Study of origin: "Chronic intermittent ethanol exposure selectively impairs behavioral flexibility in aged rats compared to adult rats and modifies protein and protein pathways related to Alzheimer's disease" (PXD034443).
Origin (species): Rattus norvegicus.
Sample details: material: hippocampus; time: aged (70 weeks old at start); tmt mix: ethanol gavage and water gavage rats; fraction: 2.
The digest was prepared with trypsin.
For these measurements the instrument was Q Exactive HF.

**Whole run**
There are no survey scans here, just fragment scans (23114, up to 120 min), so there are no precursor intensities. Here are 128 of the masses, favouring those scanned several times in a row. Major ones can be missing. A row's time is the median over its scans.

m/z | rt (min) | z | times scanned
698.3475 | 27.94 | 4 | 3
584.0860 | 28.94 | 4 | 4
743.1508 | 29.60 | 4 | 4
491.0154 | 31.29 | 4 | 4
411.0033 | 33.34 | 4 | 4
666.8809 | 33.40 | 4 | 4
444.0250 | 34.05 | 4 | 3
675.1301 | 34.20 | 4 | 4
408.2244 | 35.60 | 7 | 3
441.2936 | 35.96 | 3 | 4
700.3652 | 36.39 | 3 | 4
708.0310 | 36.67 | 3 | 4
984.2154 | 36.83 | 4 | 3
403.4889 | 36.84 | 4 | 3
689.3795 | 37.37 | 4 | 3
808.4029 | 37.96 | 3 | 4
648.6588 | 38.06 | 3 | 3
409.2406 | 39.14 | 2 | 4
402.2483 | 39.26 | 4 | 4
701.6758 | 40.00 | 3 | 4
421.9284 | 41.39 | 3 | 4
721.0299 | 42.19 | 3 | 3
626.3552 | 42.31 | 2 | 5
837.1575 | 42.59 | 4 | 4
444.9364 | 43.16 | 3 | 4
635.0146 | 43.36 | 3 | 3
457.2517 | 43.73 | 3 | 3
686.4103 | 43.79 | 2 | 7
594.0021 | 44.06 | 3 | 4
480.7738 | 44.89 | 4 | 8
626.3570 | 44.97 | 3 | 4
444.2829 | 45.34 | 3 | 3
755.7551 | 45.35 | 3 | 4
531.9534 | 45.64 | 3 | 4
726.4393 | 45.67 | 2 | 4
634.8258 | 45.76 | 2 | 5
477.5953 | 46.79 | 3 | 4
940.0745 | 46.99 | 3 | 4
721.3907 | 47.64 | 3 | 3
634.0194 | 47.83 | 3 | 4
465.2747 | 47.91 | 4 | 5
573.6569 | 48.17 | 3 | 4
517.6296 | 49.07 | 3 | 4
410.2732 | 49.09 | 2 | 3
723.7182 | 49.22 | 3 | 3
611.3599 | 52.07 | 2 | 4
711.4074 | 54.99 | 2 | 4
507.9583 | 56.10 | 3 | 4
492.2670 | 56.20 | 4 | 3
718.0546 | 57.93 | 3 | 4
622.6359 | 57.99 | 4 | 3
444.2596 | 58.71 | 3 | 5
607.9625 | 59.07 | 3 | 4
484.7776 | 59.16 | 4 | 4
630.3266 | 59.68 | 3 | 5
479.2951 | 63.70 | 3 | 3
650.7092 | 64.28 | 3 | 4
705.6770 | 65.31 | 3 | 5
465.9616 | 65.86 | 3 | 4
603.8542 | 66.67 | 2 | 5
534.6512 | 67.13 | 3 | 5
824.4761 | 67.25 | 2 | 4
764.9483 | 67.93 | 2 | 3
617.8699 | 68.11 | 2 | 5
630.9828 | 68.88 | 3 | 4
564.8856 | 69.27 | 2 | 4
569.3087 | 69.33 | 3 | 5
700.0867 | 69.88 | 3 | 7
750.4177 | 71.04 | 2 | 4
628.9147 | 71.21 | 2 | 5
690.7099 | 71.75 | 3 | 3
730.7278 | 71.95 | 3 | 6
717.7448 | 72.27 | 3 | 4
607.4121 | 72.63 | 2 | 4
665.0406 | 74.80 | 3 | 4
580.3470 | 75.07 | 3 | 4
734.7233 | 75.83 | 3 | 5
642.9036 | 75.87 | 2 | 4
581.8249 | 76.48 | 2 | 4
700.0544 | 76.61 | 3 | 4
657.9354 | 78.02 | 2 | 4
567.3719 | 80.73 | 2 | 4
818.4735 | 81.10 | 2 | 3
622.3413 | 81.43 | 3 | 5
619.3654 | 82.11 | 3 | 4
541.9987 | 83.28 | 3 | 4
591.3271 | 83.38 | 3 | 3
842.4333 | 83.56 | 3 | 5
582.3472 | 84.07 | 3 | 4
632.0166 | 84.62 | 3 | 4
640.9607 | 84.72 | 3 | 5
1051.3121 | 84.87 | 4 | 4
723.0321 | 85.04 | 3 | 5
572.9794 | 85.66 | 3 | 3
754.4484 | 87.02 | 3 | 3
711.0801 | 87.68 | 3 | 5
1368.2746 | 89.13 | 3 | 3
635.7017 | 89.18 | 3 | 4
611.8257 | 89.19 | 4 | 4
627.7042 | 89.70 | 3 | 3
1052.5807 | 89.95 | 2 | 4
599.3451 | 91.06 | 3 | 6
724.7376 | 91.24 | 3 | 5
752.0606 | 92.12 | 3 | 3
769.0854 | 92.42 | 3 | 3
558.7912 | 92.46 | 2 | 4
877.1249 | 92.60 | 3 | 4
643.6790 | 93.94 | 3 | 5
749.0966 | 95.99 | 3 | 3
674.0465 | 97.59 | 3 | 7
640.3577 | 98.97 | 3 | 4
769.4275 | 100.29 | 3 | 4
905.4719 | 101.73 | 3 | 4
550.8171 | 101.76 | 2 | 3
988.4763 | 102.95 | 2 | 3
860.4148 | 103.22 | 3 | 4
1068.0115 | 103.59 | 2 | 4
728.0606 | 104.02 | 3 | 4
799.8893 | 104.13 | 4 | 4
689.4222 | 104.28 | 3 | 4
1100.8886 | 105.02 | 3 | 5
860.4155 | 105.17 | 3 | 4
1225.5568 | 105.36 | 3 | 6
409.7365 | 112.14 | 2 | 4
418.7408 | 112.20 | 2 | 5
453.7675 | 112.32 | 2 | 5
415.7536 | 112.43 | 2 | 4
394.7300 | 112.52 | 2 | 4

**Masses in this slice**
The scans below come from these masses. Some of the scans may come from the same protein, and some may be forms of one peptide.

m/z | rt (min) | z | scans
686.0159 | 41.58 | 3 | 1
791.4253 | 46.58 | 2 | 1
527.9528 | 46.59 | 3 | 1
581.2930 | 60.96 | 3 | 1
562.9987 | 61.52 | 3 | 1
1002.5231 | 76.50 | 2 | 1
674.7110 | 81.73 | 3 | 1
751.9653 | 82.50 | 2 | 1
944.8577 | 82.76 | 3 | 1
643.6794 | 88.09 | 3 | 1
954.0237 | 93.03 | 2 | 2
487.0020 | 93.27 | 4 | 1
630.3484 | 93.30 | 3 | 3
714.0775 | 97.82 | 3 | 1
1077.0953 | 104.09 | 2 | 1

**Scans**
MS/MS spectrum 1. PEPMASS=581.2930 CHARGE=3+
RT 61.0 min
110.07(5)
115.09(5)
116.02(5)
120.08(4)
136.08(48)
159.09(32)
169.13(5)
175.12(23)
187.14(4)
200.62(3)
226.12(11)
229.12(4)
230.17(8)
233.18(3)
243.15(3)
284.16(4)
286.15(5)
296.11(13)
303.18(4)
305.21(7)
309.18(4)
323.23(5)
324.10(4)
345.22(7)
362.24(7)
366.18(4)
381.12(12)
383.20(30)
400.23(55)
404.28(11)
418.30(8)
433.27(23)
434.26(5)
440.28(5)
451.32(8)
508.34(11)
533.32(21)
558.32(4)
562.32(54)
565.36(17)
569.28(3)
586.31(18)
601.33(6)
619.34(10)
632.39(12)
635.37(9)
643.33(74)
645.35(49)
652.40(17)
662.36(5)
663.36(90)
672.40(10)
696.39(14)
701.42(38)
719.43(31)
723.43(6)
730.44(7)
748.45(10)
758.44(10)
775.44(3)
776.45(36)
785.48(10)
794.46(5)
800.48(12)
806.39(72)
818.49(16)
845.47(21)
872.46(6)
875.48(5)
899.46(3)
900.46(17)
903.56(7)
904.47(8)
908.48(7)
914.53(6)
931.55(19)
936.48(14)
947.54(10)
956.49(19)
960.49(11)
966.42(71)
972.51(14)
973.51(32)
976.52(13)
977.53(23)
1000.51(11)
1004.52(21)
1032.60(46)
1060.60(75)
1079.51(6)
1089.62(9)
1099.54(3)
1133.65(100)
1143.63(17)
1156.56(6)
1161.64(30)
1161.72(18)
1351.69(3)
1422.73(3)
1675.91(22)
Shortlist:
1. [TMTpro]-GAETLC[Carbamidomethyl]YGWPQR (99%)
Source protein: Pleckstrin and Sec7 domain containing (Psd, A0A8I6GKK2)
Peak annotations:
136.08,Imm-Y
159.09,Imm-W
175.12,y1
200.62,y3^2
226.12,internal-PQ
286.15,y2-NH3
296.11,internal-C[Carbamidomethyl]Y-CO
303.18,y2
305.21,intact tag
324.10,internal-C[Carbamidomethyl]Y
362.24,b1
381.12,internal-C[Carbamidomethyl]YG
383.20,y3-NH3
400.23,y3
433.27,b2
562.32,b3
569.28,y4-NH3
586.31,y4
635.37,a4
643.33,y5
645.35,b4-H2O
663.36,b4
748.45,a5
758.44,b5-H2O
776.45,b5
806.39,y6
908.48,a6
936.48,b6
966.42,y7
1079.51,y8
1099.54,b7
1156.56,b8
Probably co-isolated: [TMTpro]-IDVSVEAASGGK[TMTpro], charge 3, m/z 581.00; its peaks: y1 451.32, y2 508.34, b2 533.32, y3 565.36, b3 632.39, y4 652.40, b4 719.43, y5 723.43, b5 818.49, b6 947.54

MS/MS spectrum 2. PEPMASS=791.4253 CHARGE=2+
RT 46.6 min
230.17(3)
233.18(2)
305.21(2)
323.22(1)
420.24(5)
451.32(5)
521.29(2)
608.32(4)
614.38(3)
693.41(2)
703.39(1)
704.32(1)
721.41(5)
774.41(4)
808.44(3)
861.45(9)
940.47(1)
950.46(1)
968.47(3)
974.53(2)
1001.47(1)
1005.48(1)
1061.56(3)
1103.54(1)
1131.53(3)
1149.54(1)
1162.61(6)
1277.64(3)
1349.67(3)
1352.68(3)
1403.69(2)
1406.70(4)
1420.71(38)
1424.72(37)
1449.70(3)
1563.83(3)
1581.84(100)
Shortlist:
1. [TMTpro]-DTSISC[Carbamidomethyl]YK[TMTpro] (99%)
Source protein: FERM domain containing kindlin 2 (Fermt2, A0A8I6G699)
Peak annotations:
305.21,intact tag
420.24,b1
451.32,y1
521.29,b2
608.32,b3
614.38,y2
693.41,a4
703.39,b4-H2O
721.41,b4
774.41,y3
808.44,b5
861.45,y4
940.47,a6
950.46,b6-H2O
968.47,b6
974.53,y5
1061.56,y6
1103.54,a7
1131.53,b7
1162.61,y7
1581.84,parent

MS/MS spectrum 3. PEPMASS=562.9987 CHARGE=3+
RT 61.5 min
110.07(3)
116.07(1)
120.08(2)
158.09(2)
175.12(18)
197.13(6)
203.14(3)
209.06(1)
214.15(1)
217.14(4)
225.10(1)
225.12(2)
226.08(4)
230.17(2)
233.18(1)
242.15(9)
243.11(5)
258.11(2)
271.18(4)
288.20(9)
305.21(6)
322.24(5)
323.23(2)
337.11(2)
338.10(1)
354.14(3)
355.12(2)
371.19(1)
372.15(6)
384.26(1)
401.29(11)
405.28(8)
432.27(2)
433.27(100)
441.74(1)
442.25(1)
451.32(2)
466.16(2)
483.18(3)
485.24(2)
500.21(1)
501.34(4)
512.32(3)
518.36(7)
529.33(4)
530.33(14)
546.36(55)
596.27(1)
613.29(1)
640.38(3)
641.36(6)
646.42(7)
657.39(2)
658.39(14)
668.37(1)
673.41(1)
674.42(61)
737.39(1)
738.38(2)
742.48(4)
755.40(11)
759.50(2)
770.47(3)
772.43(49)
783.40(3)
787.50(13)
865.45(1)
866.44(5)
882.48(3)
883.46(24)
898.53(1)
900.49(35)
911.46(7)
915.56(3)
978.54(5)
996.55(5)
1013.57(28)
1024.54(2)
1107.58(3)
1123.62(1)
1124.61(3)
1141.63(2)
Shortlist:
1. [TMTpro]-QLQLQNQEILR (99%)
Source protein: Enhancer trap locus 4 (Etl4, A0A8I6GEH8)
Peak annotations:
158.09,y1-NH3
175.12,y1
214.15,internal-LQ-CO
242.15,internal-LQ
243.11,internal-QN
258.11,internal-QE
271.18,y2-NH3
288.20,y2
305.21,intact tag
354.14,internal-NQE-H2O
371.19,internal-QEI
372.15,internal-NQE
384.26,y3-NH3
401.29,y3
405.28,a1
433.27,b1
441.74,y7-H2O^2
442.25,y7-H2O^2 iso1
485.24,internal-NQEI
500.21,internal-QNQE
512.32,y4-H2O
518.36,a2
529.33,b2-NH3
530.33,y4
546.36,b2
640.38,y5-H2O
641.36,y5-NH3
646.42,a3
657.39,b3-NH3
658.39,y5
674.42,b3
755.40,y6-NH3
759.50,a4
770.47,b4-NH3
772.43,y6
787.50,b4
882.48,y7-H2O
883.46,y7-NH3
898.53,b5-NH3
900.49,y7
915.56,b5
996.55,y8-NH3
1013.57,y8
1123.62,y9-H2O
1124.61,y9-NH3
1141.63,y9

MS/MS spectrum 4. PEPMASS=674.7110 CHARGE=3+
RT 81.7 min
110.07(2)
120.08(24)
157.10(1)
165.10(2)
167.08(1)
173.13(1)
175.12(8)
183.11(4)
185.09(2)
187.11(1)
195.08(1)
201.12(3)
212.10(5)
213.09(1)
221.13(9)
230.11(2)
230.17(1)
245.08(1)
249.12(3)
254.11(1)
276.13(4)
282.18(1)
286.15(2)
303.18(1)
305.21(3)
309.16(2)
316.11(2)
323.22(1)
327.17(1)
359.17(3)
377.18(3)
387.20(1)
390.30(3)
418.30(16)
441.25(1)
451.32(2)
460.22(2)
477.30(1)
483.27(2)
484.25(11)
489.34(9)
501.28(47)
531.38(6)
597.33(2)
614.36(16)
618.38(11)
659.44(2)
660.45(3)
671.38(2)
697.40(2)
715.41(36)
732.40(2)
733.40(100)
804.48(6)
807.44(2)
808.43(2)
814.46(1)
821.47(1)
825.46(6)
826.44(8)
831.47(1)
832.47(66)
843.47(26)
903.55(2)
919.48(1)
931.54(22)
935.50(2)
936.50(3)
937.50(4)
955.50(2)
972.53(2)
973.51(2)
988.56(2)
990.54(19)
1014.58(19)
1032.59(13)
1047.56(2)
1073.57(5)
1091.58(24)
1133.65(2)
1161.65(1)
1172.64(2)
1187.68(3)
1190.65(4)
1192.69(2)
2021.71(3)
Shortlist:
1. [TMTpro]-LAEDVVTFQTLPTQR (99%)
Source protein: Exportin-5 (Xpo5, A0A8I6AKL8)
Peak annotations:
120.08,Imm-F
173.13,internal-VT-CO
175.12,y1
183.11,internal-VT-H2O
201.12,internal-VT
212.10,internal-QT-H2O
221.13,internal-TF-CO
230.11,internal-QT
245.08,internal-ED
249.12,internal-TF
276.13,internal-FQ
286.15,y2-NH3
303.18,y2
305.21,intact tag
309.16,internal-PTQ-H2O
316.11,internal-AED
327.17,internal-PTQ
359.17,internal-TFQ-H2O
377.18,internal-TFQ
387.20,y3-NH3
390.30,a1
418.30,b1
483.27,y4-H2O
484.25,y4-NH3
489.34,b2
501.28,y4
597.33,y5-NH3
614.36,y5
618.38,b3
697.40,y6-H2O
715.41,y6
733.40,b4
804.48,a5
814.46,b5-H2O
825.46,y7-H2O
826.44,y7-NH3
832.47,b5
843.47,y7
903.55,a6
931.54,b6
972.53,y8-H2O
973.51,y8-NH3
990.54,y8
1014.58,b7-H2O
1032.59,b7
1073.57,y9-H2O
1091.58,y9
1161.65,b8-H2O
1172.64,y10-H2O
1190.65,y10

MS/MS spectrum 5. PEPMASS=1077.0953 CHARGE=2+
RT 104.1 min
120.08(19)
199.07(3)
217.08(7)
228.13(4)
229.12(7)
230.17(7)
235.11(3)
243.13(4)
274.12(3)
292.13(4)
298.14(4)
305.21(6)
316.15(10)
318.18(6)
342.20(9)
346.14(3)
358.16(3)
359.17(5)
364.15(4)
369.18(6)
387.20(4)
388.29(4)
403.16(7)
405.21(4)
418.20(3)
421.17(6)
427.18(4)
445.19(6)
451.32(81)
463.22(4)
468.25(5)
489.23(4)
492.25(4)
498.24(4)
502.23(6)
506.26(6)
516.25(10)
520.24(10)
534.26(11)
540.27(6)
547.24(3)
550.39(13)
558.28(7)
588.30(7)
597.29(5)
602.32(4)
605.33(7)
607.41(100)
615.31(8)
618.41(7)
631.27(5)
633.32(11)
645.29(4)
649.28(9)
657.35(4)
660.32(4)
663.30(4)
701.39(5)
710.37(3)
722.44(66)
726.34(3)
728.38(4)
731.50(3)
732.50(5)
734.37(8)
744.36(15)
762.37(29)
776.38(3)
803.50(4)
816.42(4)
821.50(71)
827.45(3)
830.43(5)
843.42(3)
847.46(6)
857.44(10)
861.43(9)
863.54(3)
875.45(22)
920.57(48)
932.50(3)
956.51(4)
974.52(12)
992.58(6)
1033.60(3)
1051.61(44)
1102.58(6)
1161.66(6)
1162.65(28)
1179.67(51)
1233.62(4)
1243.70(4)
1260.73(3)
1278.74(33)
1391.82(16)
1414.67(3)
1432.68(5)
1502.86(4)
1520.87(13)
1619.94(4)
Shortlist:
1. LGFSEVELVQMVVDGVK[TMTpro] (99%)
Source protein: Creatine kinase B-type (Ckb, P07335)
Peak annotations:
120.08,Imm-F
199.07,internal-SE-H2O
217.08,internal-SE
228.13,internal-VQ
229.12,internal-EV
235.11,internal-FS
243.13,internal-EL
274.12,internal-GFS-H2O
292.13,internal-GFS
298.14,internal-SEV-H2O
305.21,intact tag
316.15,internal-SEV
318.18,b3
342.20,internal-VEL
346.14,internal-FSE-H2O
358.16,internal-EVE
359.17,internal-VQM
364.15,internal-FSE
387.20,b4-H2O
405.21,b4
421.17,internal-GFSE
445.19,internal-SEVE
451.32,y1
463.22,internal-FSEV
506.26,a5
516.25,b5-H2O
534.26,b5
550.39,y2
605.33,a6
607.41,y3
615.31,b6-H2O
633.32,b6
722.44,y4
734.37,a7
744.36,b7-H2O
762.37,b7
803.50,y5-H2O
821.50,y5
847.46,a8
857.44,b8-H2O
875.45,b8
920.57,y6
956.51,b9-H2O
974.52,b9
1033.60,y7-H2O
1051.61,y7
1102.58,b10
1161.66,y8-H2O
1162.65,y8-NH3
1179.67,y8
1233.62,b11
1260.73,y9-H2O
1278.74,y9
1391.82,y10
1502.86,y11-H2O
1520.87,y11
1619.94,y12

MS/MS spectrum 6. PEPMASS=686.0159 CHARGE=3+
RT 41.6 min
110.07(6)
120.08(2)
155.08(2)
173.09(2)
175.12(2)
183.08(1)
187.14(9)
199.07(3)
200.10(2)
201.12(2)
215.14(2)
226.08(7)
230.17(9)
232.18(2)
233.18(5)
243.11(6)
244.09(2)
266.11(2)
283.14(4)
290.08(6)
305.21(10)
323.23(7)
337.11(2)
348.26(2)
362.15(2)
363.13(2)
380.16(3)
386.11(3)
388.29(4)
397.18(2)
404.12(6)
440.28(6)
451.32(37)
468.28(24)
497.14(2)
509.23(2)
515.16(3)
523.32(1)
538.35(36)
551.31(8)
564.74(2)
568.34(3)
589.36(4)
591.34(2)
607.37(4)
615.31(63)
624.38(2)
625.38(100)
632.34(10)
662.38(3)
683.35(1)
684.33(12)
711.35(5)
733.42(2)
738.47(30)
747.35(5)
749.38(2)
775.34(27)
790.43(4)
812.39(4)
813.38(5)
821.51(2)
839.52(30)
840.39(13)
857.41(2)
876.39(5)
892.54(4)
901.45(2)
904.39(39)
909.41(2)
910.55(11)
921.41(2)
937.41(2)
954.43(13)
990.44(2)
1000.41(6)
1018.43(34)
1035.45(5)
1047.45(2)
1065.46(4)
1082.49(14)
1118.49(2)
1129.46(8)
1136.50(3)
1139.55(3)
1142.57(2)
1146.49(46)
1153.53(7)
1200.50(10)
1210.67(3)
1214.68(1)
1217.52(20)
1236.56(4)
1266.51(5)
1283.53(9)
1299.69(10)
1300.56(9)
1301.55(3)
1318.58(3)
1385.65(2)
Shortlist:
1. [TMTpro]-YM[Oxidation]C[Carbamidomethyl]ENQATISSK[TMTpro] (99%)
Source protein: Albumin (Alb, P02770)
Peak annotations:
155.08,internal-AT-H2O
173.09,internal-AT
187.14,internal-TI-CO
200.10,internal-QA
201.12,internal-IS
215.14,internal-TI
226.08,internal-EN-H2O
243.11,internal-NQ
244.09,internal-EN
290.08,internal-C[Carbamidomethyl]E
305.21,intact tag
386.11,internal-C[Carbamidomethyl]EN-H2O
404.12,internal-C[Carbamidomethyl]EN
440.28,a1
451.32,y1
468.28,b1
538.35,y2
551.31,b2-CH4SO
607.37,y3-H2O
615.31,b2
625.38,y3
711.35,b3-CH4SO
738.47,y4
747.35,a3
775.34,b3
821.51,y5-H2O
839.52,y5
840.39,b4-CH4SO
876.39,a4
892.54,y6-H2O
904.39,b4
910.55,y6
954.43,b5-CH4SO
990.44,a5
1000.41,b5-H2O
1018.43,b5
1082.49,b6-CH4SO
1118.49,a6
1129.46,b6-NH3
1146.49,b6
1153.53,b7-CH4SO
1200.50,b7-NH3
1217.52,b7
1300.56,b8-H2O
1301.55,b8-NH3
1318.58,b8

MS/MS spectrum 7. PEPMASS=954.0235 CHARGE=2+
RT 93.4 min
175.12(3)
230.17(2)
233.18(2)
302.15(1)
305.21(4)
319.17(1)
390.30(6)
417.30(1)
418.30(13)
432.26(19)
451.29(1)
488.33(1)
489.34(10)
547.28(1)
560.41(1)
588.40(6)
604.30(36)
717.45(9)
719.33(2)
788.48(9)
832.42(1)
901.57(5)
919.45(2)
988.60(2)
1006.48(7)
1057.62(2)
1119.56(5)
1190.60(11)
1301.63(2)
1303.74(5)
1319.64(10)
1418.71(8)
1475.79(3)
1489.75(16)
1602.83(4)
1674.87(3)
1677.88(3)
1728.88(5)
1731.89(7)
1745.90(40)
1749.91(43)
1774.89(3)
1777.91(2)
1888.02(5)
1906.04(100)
Shortlist:
1. [TMTpro]-LAVEALSSLDGDLSGR (99%)
Source protein: Creatine kinase B-type (Ckb, P07335)
Peak annotations:
175.12,y1
302.15,y3-NH3
305.21,intact tag
319.17,y3
390.30,a1
418.30,b1
432.26,y4
489.34,b2
547.28,y5
560.41,a3
588.40,b3
604.30,y6
717.45,b4
719.33,y7
788.48,b5
832.42,y8
901.57,b6
919.45,y9
988.60,b7
1006.48,y10
1057.62,b8-H2O
1119.56,y11
1190.60,y12
1301.63,y13-H2O
1303.74,b10
1319.64,y13
1418.71,y14
1475.79,b12
1489.75,y15

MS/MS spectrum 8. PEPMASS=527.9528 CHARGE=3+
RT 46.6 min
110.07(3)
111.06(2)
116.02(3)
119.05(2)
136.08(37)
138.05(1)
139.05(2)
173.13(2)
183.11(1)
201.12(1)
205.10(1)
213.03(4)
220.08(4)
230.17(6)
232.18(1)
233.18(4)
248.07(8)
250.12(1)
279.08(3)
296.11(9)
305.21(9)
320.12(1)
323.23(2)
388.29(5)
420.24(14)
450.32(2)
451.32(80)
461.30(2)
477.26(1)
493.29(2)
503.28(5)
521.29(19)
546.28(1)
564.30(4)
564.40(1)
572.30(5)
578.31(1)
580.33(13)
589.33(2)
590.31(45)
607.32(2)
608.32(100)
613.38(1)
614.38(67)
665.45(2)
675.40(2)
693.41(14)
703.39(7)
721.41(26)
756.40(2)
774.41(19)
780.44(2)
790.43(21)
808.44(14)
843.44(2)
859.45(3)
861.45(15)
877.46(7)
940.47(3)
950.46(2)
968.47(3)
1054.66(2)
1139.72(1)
The same neutral mass as scan 2, at another charge and at about the same time. Shared peaks include scan 2's b3, b4, b5, b6, y1, y2, y3 and y4.
Shortlist:
1. [TMTpro]-DTSISC[Carbamidomethyl]YK[TMTpro] (99%)
Source protein: FERM domain containing kindlin 2 (Fermt2, A0A8I6G699)
Peak annotations:
136.08,Imm-Y
173.13,internal-SI-CO
183.11,internal-SI-H2O
201.12,internal-SI
220.08,internal-SC[Carbamidomethyl]-CO
248.07,internal-SC[Carbamidomethyl]
305.21,intact tag
420.24,b1
451.32,y1
493.29,a2
503.28,b2-H2O
521.29,b2
580.33,a3
590.31,b3-H2O
608.32,b3
614.38,y2
693.41,a4
703.39,b4-H2O
721.41,b4
756.40,y3-H2O
774.41,y3
780.44,a5
790.43,b5-H2O
808.44,b5
843.44,y4-H2O
861.45,y4
940.47,a6
950.46,b6-H2O
968.47,b6

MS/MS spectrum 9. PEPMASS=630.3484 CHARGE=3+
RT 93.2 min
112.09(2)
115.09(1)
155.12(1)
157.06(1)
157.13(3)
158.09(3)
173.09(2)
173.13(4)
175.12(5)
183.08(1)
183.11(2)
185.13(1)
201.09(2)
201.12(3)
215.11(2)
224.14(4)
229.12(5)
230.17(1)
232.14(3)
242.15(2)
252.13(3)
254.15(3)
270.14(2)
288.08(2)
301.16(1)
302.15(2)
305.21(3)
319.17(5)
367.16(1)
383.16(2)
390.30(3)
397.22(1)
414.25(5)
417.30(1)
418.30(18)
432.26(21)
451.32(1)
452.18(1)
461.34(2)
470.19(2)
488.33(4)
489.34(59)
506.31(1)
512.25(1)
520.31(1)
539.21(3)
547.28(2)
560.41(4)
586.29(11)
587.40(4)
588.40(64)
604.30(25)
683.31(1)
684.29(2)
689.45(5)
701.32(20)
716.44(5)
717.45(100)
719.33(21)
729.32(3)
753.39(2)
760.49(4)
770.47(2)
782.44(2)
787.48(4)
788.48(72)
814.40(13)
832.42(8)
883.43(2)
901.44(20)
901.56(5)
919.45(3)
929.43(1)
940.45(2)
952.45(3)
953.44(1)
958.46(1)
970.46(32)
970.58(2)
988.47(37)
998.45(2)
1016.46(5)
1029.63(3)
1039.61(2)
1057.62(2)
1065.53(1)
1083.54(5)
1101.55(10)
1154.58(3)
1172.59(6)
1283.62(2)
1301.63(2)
Shortlist: no peptide assigned

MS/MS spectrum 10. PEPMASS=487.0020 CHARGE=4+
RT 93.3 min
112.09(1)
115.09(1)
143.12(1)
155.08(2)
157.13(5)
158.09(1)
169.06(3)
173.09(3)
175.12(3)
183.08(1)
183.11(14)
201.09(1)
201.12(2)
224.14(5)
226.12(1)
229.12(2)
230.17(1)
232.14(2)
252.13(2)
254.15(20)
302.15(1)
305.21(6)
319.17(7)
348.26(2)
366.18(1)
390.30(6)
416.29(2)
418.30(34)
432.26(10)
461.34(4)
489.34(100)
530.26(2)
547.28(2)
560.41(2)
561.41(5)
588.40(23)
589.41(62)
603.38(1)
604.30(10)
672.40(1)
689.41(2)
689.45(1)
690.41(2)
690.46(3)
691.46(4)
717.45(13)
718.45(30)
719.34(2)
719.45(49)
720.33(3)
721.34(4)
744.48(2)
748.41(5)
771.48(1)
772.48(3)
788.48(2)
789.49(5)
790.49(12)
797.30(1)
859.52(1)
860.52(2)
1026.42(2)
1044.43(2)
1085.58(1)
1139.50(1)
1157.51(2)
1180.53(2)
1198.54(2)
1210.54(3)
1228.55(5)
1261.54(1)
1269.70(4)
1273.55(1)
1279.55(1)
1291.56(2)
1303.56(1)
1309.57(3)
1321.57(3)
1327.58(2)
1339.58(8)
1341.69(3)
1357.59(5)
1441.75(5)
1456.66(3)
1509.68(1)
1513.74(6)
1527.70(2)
Against scan 7, this peptide measures about 37.95 Da heavier. Recurring here: that scan's b3, b4, b5, y1, y3, y4, y5 and y6. Moved by the same mass: scan 7's b10 to 1341.69, b12 to 1513.74, y10 to 1044.43, y11 to 1157.51, y12 to 1228.55.
Shortlist:
1. [TMTpro]-LAVEALSSLDGDLSGR and a calcium ion in place of two protons (+37.947 Da), position not fixed by the fragments (90%)
Source protein: Creatine kinase B-type (Ckb, P07335)
Peak annotations:
112.09,Imm-R-NH3
158.09,y1-NH3
173.09,internal-EA-CO
175.12,y1
183.08,internal-EA-H2O
183.11,internal-LS-H2O
201.09,internal-EA
201.12,internal-LS
229.12,internal-VE
232.14,y2
302.15,y3-NH3
305.21,intact tag
319.17,y3
390.30,a1
418.30,b1
432.26,y4
461.34,a2
489.34,b2
530.26,y5-NH3
547.28,y5
560.41,a3
588.40,b3
604.30,y6
689.45,a4
717.45,b4
788.48,b5
1026.42,y10-H2O
1044.43,y10
1139.50,y11-H2O
1157.51,y11
1210.54,y12-H2O
1228.55,y12
1339.58,y13-H2O
1341.69,b10
1357.59,y13
1456.66,y14
1509.68,y15-H2O
1513.74,b12
1527.70,y15

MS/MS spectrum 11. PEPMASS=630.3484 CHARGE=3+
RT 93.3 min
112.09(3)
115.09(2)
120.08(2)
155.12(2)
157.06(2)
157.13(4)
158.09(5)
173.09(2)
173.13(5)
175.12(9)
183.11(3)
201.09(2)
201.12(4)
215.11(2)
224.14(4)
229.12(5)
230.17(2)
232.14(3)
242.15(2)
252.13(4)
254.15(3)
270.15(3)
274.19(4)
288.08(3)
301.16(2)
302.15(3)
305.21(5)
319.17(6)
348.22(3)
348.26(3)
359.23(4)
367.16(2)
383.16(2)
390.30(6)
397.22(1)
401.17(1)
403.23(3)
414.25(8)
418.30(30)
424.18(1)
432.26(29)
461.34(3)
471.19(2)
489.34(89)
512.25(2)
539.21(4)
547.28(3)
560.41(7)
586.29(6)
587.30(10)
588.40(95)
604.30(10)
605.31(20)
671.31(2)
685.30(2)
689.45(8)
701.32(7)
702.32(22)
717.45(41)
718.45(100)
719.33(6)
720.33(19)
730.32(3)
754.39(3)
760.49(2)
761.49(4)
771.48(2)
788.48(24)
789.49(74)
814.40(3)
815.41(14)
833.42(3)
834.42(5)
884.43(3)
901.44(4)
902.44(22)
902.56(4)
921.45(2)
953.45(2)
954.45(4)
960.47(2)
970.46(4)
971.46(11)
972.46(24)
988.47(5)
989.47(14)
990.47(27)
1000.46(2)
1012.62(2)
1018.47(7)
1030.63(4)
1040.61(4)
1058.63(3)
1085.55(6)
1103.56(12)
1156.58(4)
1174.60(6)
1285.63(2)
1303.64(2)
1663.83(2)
Shortlist:
1. [TMTpro]-LAVEALSS[Dehydrated]LDGDLSGR (45%)
2. [TMTpro]-LAVEALSSLD[Dehydrated]GDLSGR (20%)
3. [TMTpro]-LAVEALS[Dehydrated]SLDGDLSGR (20%)
The peaks do not settle the modification site.
Source protein: Creatine kinase B-type (Ckb, P07335)
Peak annotations (top candidate):
112.09,Imm-R-NH3
155.12,internal-S[Dehydrated]L-CO
157.06,internal-SS[Dehydrated]
158.09,y1-NH3
173.09,internal-EA-CO
173.13,internal-LS-CO
175.12,y1
183.11,internal-S[Dehydrated]L
201.09,internal-EA
201.12,internal-LS
215.11,y2-NH3
229.12,internal-VE
232.14,y2
252.13,internal-LSS[Dehydrated]-H2O
270.15,internal-LSS[Dehydrated]
288.08,internal-DGD
301.16,y3-H2O
302.15,y3-NH3
305.21,intact tag
319.17,y3
390.30,a1
401.17,internal-LDGD
414.25,y4-H2O
418.30,b1
432.26,y4
461.34,a2
489.34,b2
547.28,y5
560.41,a3
586.29,y6-H2O
588.40,b3
604.30,y6
689.45,a4
701.32,y7-H2O
717.45,b4
719.33,y7
760.49,a5
788.48,b5
814.40,y8-H2O
901.44,y9
970.46,y10-H2O
988.47,y10

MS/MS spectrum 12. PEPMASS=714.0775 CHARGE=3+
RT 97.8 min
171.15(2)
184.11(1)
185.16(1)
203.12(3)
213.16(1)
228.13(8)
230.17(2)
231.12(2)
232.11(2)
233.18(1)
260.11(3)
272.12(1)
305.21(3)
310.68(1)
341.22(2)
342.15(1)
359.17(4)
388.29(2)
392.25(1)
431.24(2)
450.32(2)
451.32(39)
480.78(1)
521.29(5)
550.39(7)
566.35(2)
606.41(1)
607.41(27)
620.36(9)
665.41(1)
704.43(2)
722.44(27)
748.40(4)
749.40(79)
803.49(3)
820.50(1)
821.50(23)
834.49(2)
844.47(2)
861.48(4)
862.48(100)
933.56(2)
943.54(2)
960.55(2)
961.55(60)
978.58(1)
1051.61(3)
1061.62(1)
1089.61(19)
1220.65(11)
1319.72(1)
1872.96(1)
Compared with scan 5, the neutral mass is about 12.97 Da lighter. Shared peaks include scan 5's y1, y2, y3, y4, y5 and y7. Moved by the same mass: scan 5's b4 to 392.25 (b1 here), b5 to 521.29 (b2 here), b6 to 620.36 (b3 here), b7 to 749.40 (b4 here), b8 to 862.48 (b5 here).
Shortlist:
1. [TMTpro]-SEVELVQMVVDGVK[TMTpro] (99%)
Source protein: Creatine kinase B-type (Ckb, P07335)
Peak annotations:
185.16,internal-LV-CO
203.12,internal-MV-CO
213.16,internal-LV
228.13,internal-VQ
231.12,internal-MV
232.11,internal-QM-CO
260.11,internal-QM
272.12,internal-VDG
305.21,intact tag
341.22,internal-LVQ
359.17,internal-VQM
392.25,b1
451.32,y1
521.29,b2
550.39,y2
607.41,y3
620.36,b3
704.43,y4-H2O
722.44,y4
749.40,b4
803.49,y5-H2O
821.50,y5
834.49,a5
844.47,b5-H2O
862.48,b5
933.56,a6
943.54,b6-H2O
961.55,b6
1051.61,y7
1061.62,a7
1089.61,b7
1220.65,b8
1319.72,b9

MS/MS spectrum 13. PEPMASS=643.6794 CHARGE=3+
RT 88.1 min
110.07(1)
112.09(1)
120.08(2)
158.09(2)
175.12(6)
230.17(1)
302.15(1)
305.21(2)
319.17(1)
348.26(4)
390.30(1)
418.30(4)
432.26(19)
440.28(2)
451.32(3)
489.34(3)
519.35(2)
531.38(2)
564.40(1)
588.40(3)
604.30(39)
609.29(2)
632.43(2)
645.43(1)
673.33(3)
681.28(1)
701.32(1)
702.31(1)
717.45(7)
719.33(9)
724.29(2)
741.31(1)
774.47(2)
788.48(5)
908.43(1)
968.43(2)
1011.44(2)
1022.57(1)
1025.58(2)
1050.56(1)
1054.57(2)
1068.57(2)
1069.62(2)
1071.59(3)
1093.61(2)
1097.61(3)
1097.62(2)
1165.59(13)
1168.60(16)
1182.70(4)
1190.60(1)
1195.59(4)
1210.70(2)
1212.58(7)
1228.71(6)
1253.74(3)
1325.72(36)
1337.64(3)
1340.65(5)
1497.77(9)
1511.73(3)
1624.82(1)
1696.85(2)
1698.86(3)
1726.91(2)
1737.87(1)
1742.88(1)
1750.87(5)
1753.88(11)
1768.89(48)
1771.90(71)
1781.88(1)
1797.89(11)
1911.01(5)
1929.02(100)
Shortlist: no confident match

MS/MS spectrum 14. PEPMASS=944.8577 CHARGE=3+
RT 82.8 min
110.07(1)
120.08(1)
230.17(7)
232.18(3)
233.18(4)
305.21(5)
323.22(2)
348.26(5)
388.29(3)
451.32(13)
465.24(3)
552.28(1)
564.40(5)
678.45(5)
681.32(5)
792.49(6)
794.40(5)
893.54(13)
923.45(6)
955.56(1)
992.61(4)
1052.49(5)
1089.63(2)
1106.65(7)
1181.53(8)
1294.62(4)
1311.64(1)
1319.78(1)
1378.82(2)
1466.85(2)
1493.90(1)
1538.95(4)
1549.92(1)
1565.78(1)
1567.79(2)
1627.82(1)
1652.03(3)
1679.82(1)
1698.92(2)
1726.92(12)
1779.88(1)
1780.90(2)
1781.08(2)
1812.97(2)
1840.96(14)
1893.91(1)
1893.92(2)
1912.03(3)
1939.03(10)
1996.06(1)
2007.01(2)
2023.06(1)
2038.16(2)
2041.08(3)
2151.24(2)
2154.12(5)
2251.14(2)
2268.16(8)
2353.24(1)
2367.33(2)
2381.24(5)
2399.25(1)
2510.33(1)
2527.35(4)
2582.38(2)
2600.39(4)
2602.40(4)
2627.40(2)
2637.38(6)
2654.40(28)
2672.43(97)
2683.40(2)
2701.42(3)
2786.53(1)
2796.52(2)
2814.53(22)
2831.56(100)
Shortlist:
1. [TMTpro]-C[Carbamidomethyl]SELEEELK[TMTpro]NVTNNLK[TMTpro] (99%)
Source protein: RCG62531, isoform CRA_d (rCG_62531, A6J6J9)
Peak annotations:
305.21,intact tag
451.32,y1
465.24,b1
552.28,b2
564.40,y2
678.45,y3
681.32,b3
792.49,y4
794.40,b4
893.54,y5
923.45,b5
955.56,y11^2
992.61,y6
1052.49,b6
1089.63,y7-NH3
1106.65,y7
1181.53,b7
1294.62,b8
1538.95,y8
1652.03,y9
1698.92,a9
1726.92,b9
1781.08,y10
1812.97,a10
1840.96,b10
2023.06,b12-H2O
2041.08,b12
2251.14,b14-H2O

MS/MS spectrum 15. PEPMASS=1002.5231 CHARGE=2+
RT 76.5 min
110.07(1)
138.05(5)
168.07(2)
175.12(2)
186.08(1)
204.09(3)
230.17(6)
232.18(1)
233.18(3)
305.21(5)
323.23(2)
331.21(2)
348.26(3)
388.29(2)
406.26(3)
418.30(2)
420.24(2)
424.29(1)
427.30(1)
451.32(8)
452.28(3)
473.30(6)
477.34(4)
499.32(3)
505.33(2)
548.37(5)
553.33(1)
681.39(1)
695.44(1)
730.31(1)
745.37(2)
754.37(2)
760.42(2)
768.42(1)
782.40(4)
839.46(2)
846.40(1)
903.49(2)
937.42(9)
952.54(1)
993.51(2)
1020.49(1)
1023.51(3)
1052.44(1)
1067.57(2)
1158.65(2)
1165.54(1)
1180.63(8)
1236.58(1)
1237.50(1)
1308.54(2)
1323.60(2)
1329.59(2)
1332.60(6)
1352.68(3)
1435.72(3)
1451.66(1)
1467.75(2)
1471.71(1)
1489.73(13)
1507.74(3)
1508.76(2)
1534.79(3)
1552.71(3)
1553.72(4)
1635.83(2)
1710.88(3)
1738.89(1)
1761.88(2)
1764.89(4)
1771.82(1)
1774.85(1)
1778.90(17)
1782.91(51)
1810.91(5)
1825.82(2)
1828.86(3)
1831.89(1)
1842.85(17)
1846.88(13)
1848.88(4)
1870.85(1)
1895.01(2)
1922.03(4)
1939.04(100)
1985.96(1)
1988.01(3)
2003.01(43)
Shortlist: no reliable match

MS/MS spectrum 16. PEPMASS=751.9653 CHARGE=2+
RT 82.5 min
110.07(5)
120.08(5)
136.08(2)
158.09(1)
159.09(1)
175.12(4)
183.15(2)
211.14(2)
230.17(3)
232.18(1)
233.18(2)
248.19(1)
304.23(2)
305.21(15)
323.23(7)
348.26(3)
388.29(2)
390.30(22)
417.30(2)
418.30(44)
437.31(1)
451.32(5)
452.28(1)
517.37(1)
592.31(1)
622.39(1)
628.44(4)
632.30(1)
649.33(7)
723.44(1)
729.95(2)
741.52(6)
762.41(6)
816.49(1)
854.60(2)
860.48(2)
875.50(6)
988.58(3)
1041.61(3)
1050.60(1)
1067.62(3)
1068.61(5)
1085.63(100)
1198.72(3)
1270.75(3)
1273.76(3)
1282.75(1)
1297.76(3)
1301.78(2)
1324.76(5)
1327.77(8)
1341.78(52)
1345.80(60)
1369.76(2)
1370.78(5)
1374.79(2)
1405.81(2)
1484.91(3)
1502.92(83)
Shortlist:
1. [TMTpro]-IPLLIGGATTSR (99%)
Source protein: Methionine synthase (Mtr, Q9Z2Q4)
Peak annotations:
158.09,y1-NH3
175.12,y1
183.15,internal-PL-CO
211.14,internal-PL
305.21,intact tag
390.30,a1
418.30,b1
437.31,internal-PLLI
592.31,y6
628.44,b3
632.30,y7-NH3
649.33,y7
741.52,b4
762.41,y8
854.60,b5
875.50,y9
988.58,y10
1067.62,y11-H2O
1068.61,y11-NH3
1085.63,y11
1502.92,parent

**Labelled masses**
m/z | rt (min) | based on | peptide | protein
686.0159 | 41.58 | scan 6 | [TMTpro]-YM[Oxidation]C[Carbamidomethyl]ENQATISSK[TMTpro] | Alb
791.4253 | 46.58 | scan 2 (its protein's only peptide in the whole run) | [TMTpro]-DTSISC[Carbamidomethyl]YK[TMTpro] | Fermt2 (rests on one peptide)
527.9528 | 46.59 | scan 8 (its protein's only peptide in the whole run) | [TMTpro]-DTSISC[Carbamidomethyl]YK[TMTpro] | Fermt2 (rests on one peptide)
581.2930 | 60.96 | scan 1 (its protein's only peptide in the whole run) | [TMTpro]-GAETLC[Carbamidomethyl]YGWPQR | Psd (rests on one peptide)
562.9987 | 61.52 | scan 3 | [TMTpro]-QLQLQNQEILR | Etl4
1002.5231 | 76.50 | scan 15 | no label | -
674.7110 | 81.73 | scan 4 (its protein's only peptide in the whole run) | [TMTpro]-LAEDVVTFQTLPTQR | Xpo5 (rests on one peptide)
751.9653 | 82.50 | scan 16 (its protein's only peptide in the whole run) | [TMTpro]-IPLLIGGATTSR | Mtr (rests on one peptide)
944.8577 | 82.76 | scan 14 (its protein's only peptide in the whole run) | [TMTpro]-C[Carbamidomethyl]SELEEELK[TMTpro]NVTNNLK[TMTpro] | RCG62531, isoform CRA_d (A6J6J9) (rests on one peptide)
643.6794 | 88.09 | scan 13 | no label | -
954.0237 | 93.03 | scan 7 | [TMTpro]-LAVEALSSLDGDLSGR | Ckb
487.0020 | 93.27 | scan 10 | [TMTpro]-LAVEALSSLDGDLSGR with a calcium ion in place of two protons (+37.947 Da); the site is not settled | Ckb
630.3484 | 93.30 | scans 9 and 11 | [TMTpro]-LAVEALSS[Dehydrated]LDGDLSGR (site uncertain) | Ckb
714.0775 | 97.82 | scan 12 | [TMTpro]-SEVELVQMVVDGVK[TMTpro] | Ckb
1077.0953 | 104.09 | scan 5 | LGFSEVELVQMVVDGVK[TMTpro] | Ckb

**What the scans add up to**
- Scans 5, 7, 10, 11 and 12: 3 peptides of Creatine kinase B-type (Ckb, P07335). These scans cover residues 157-172 and 342-358 of its 381 residues.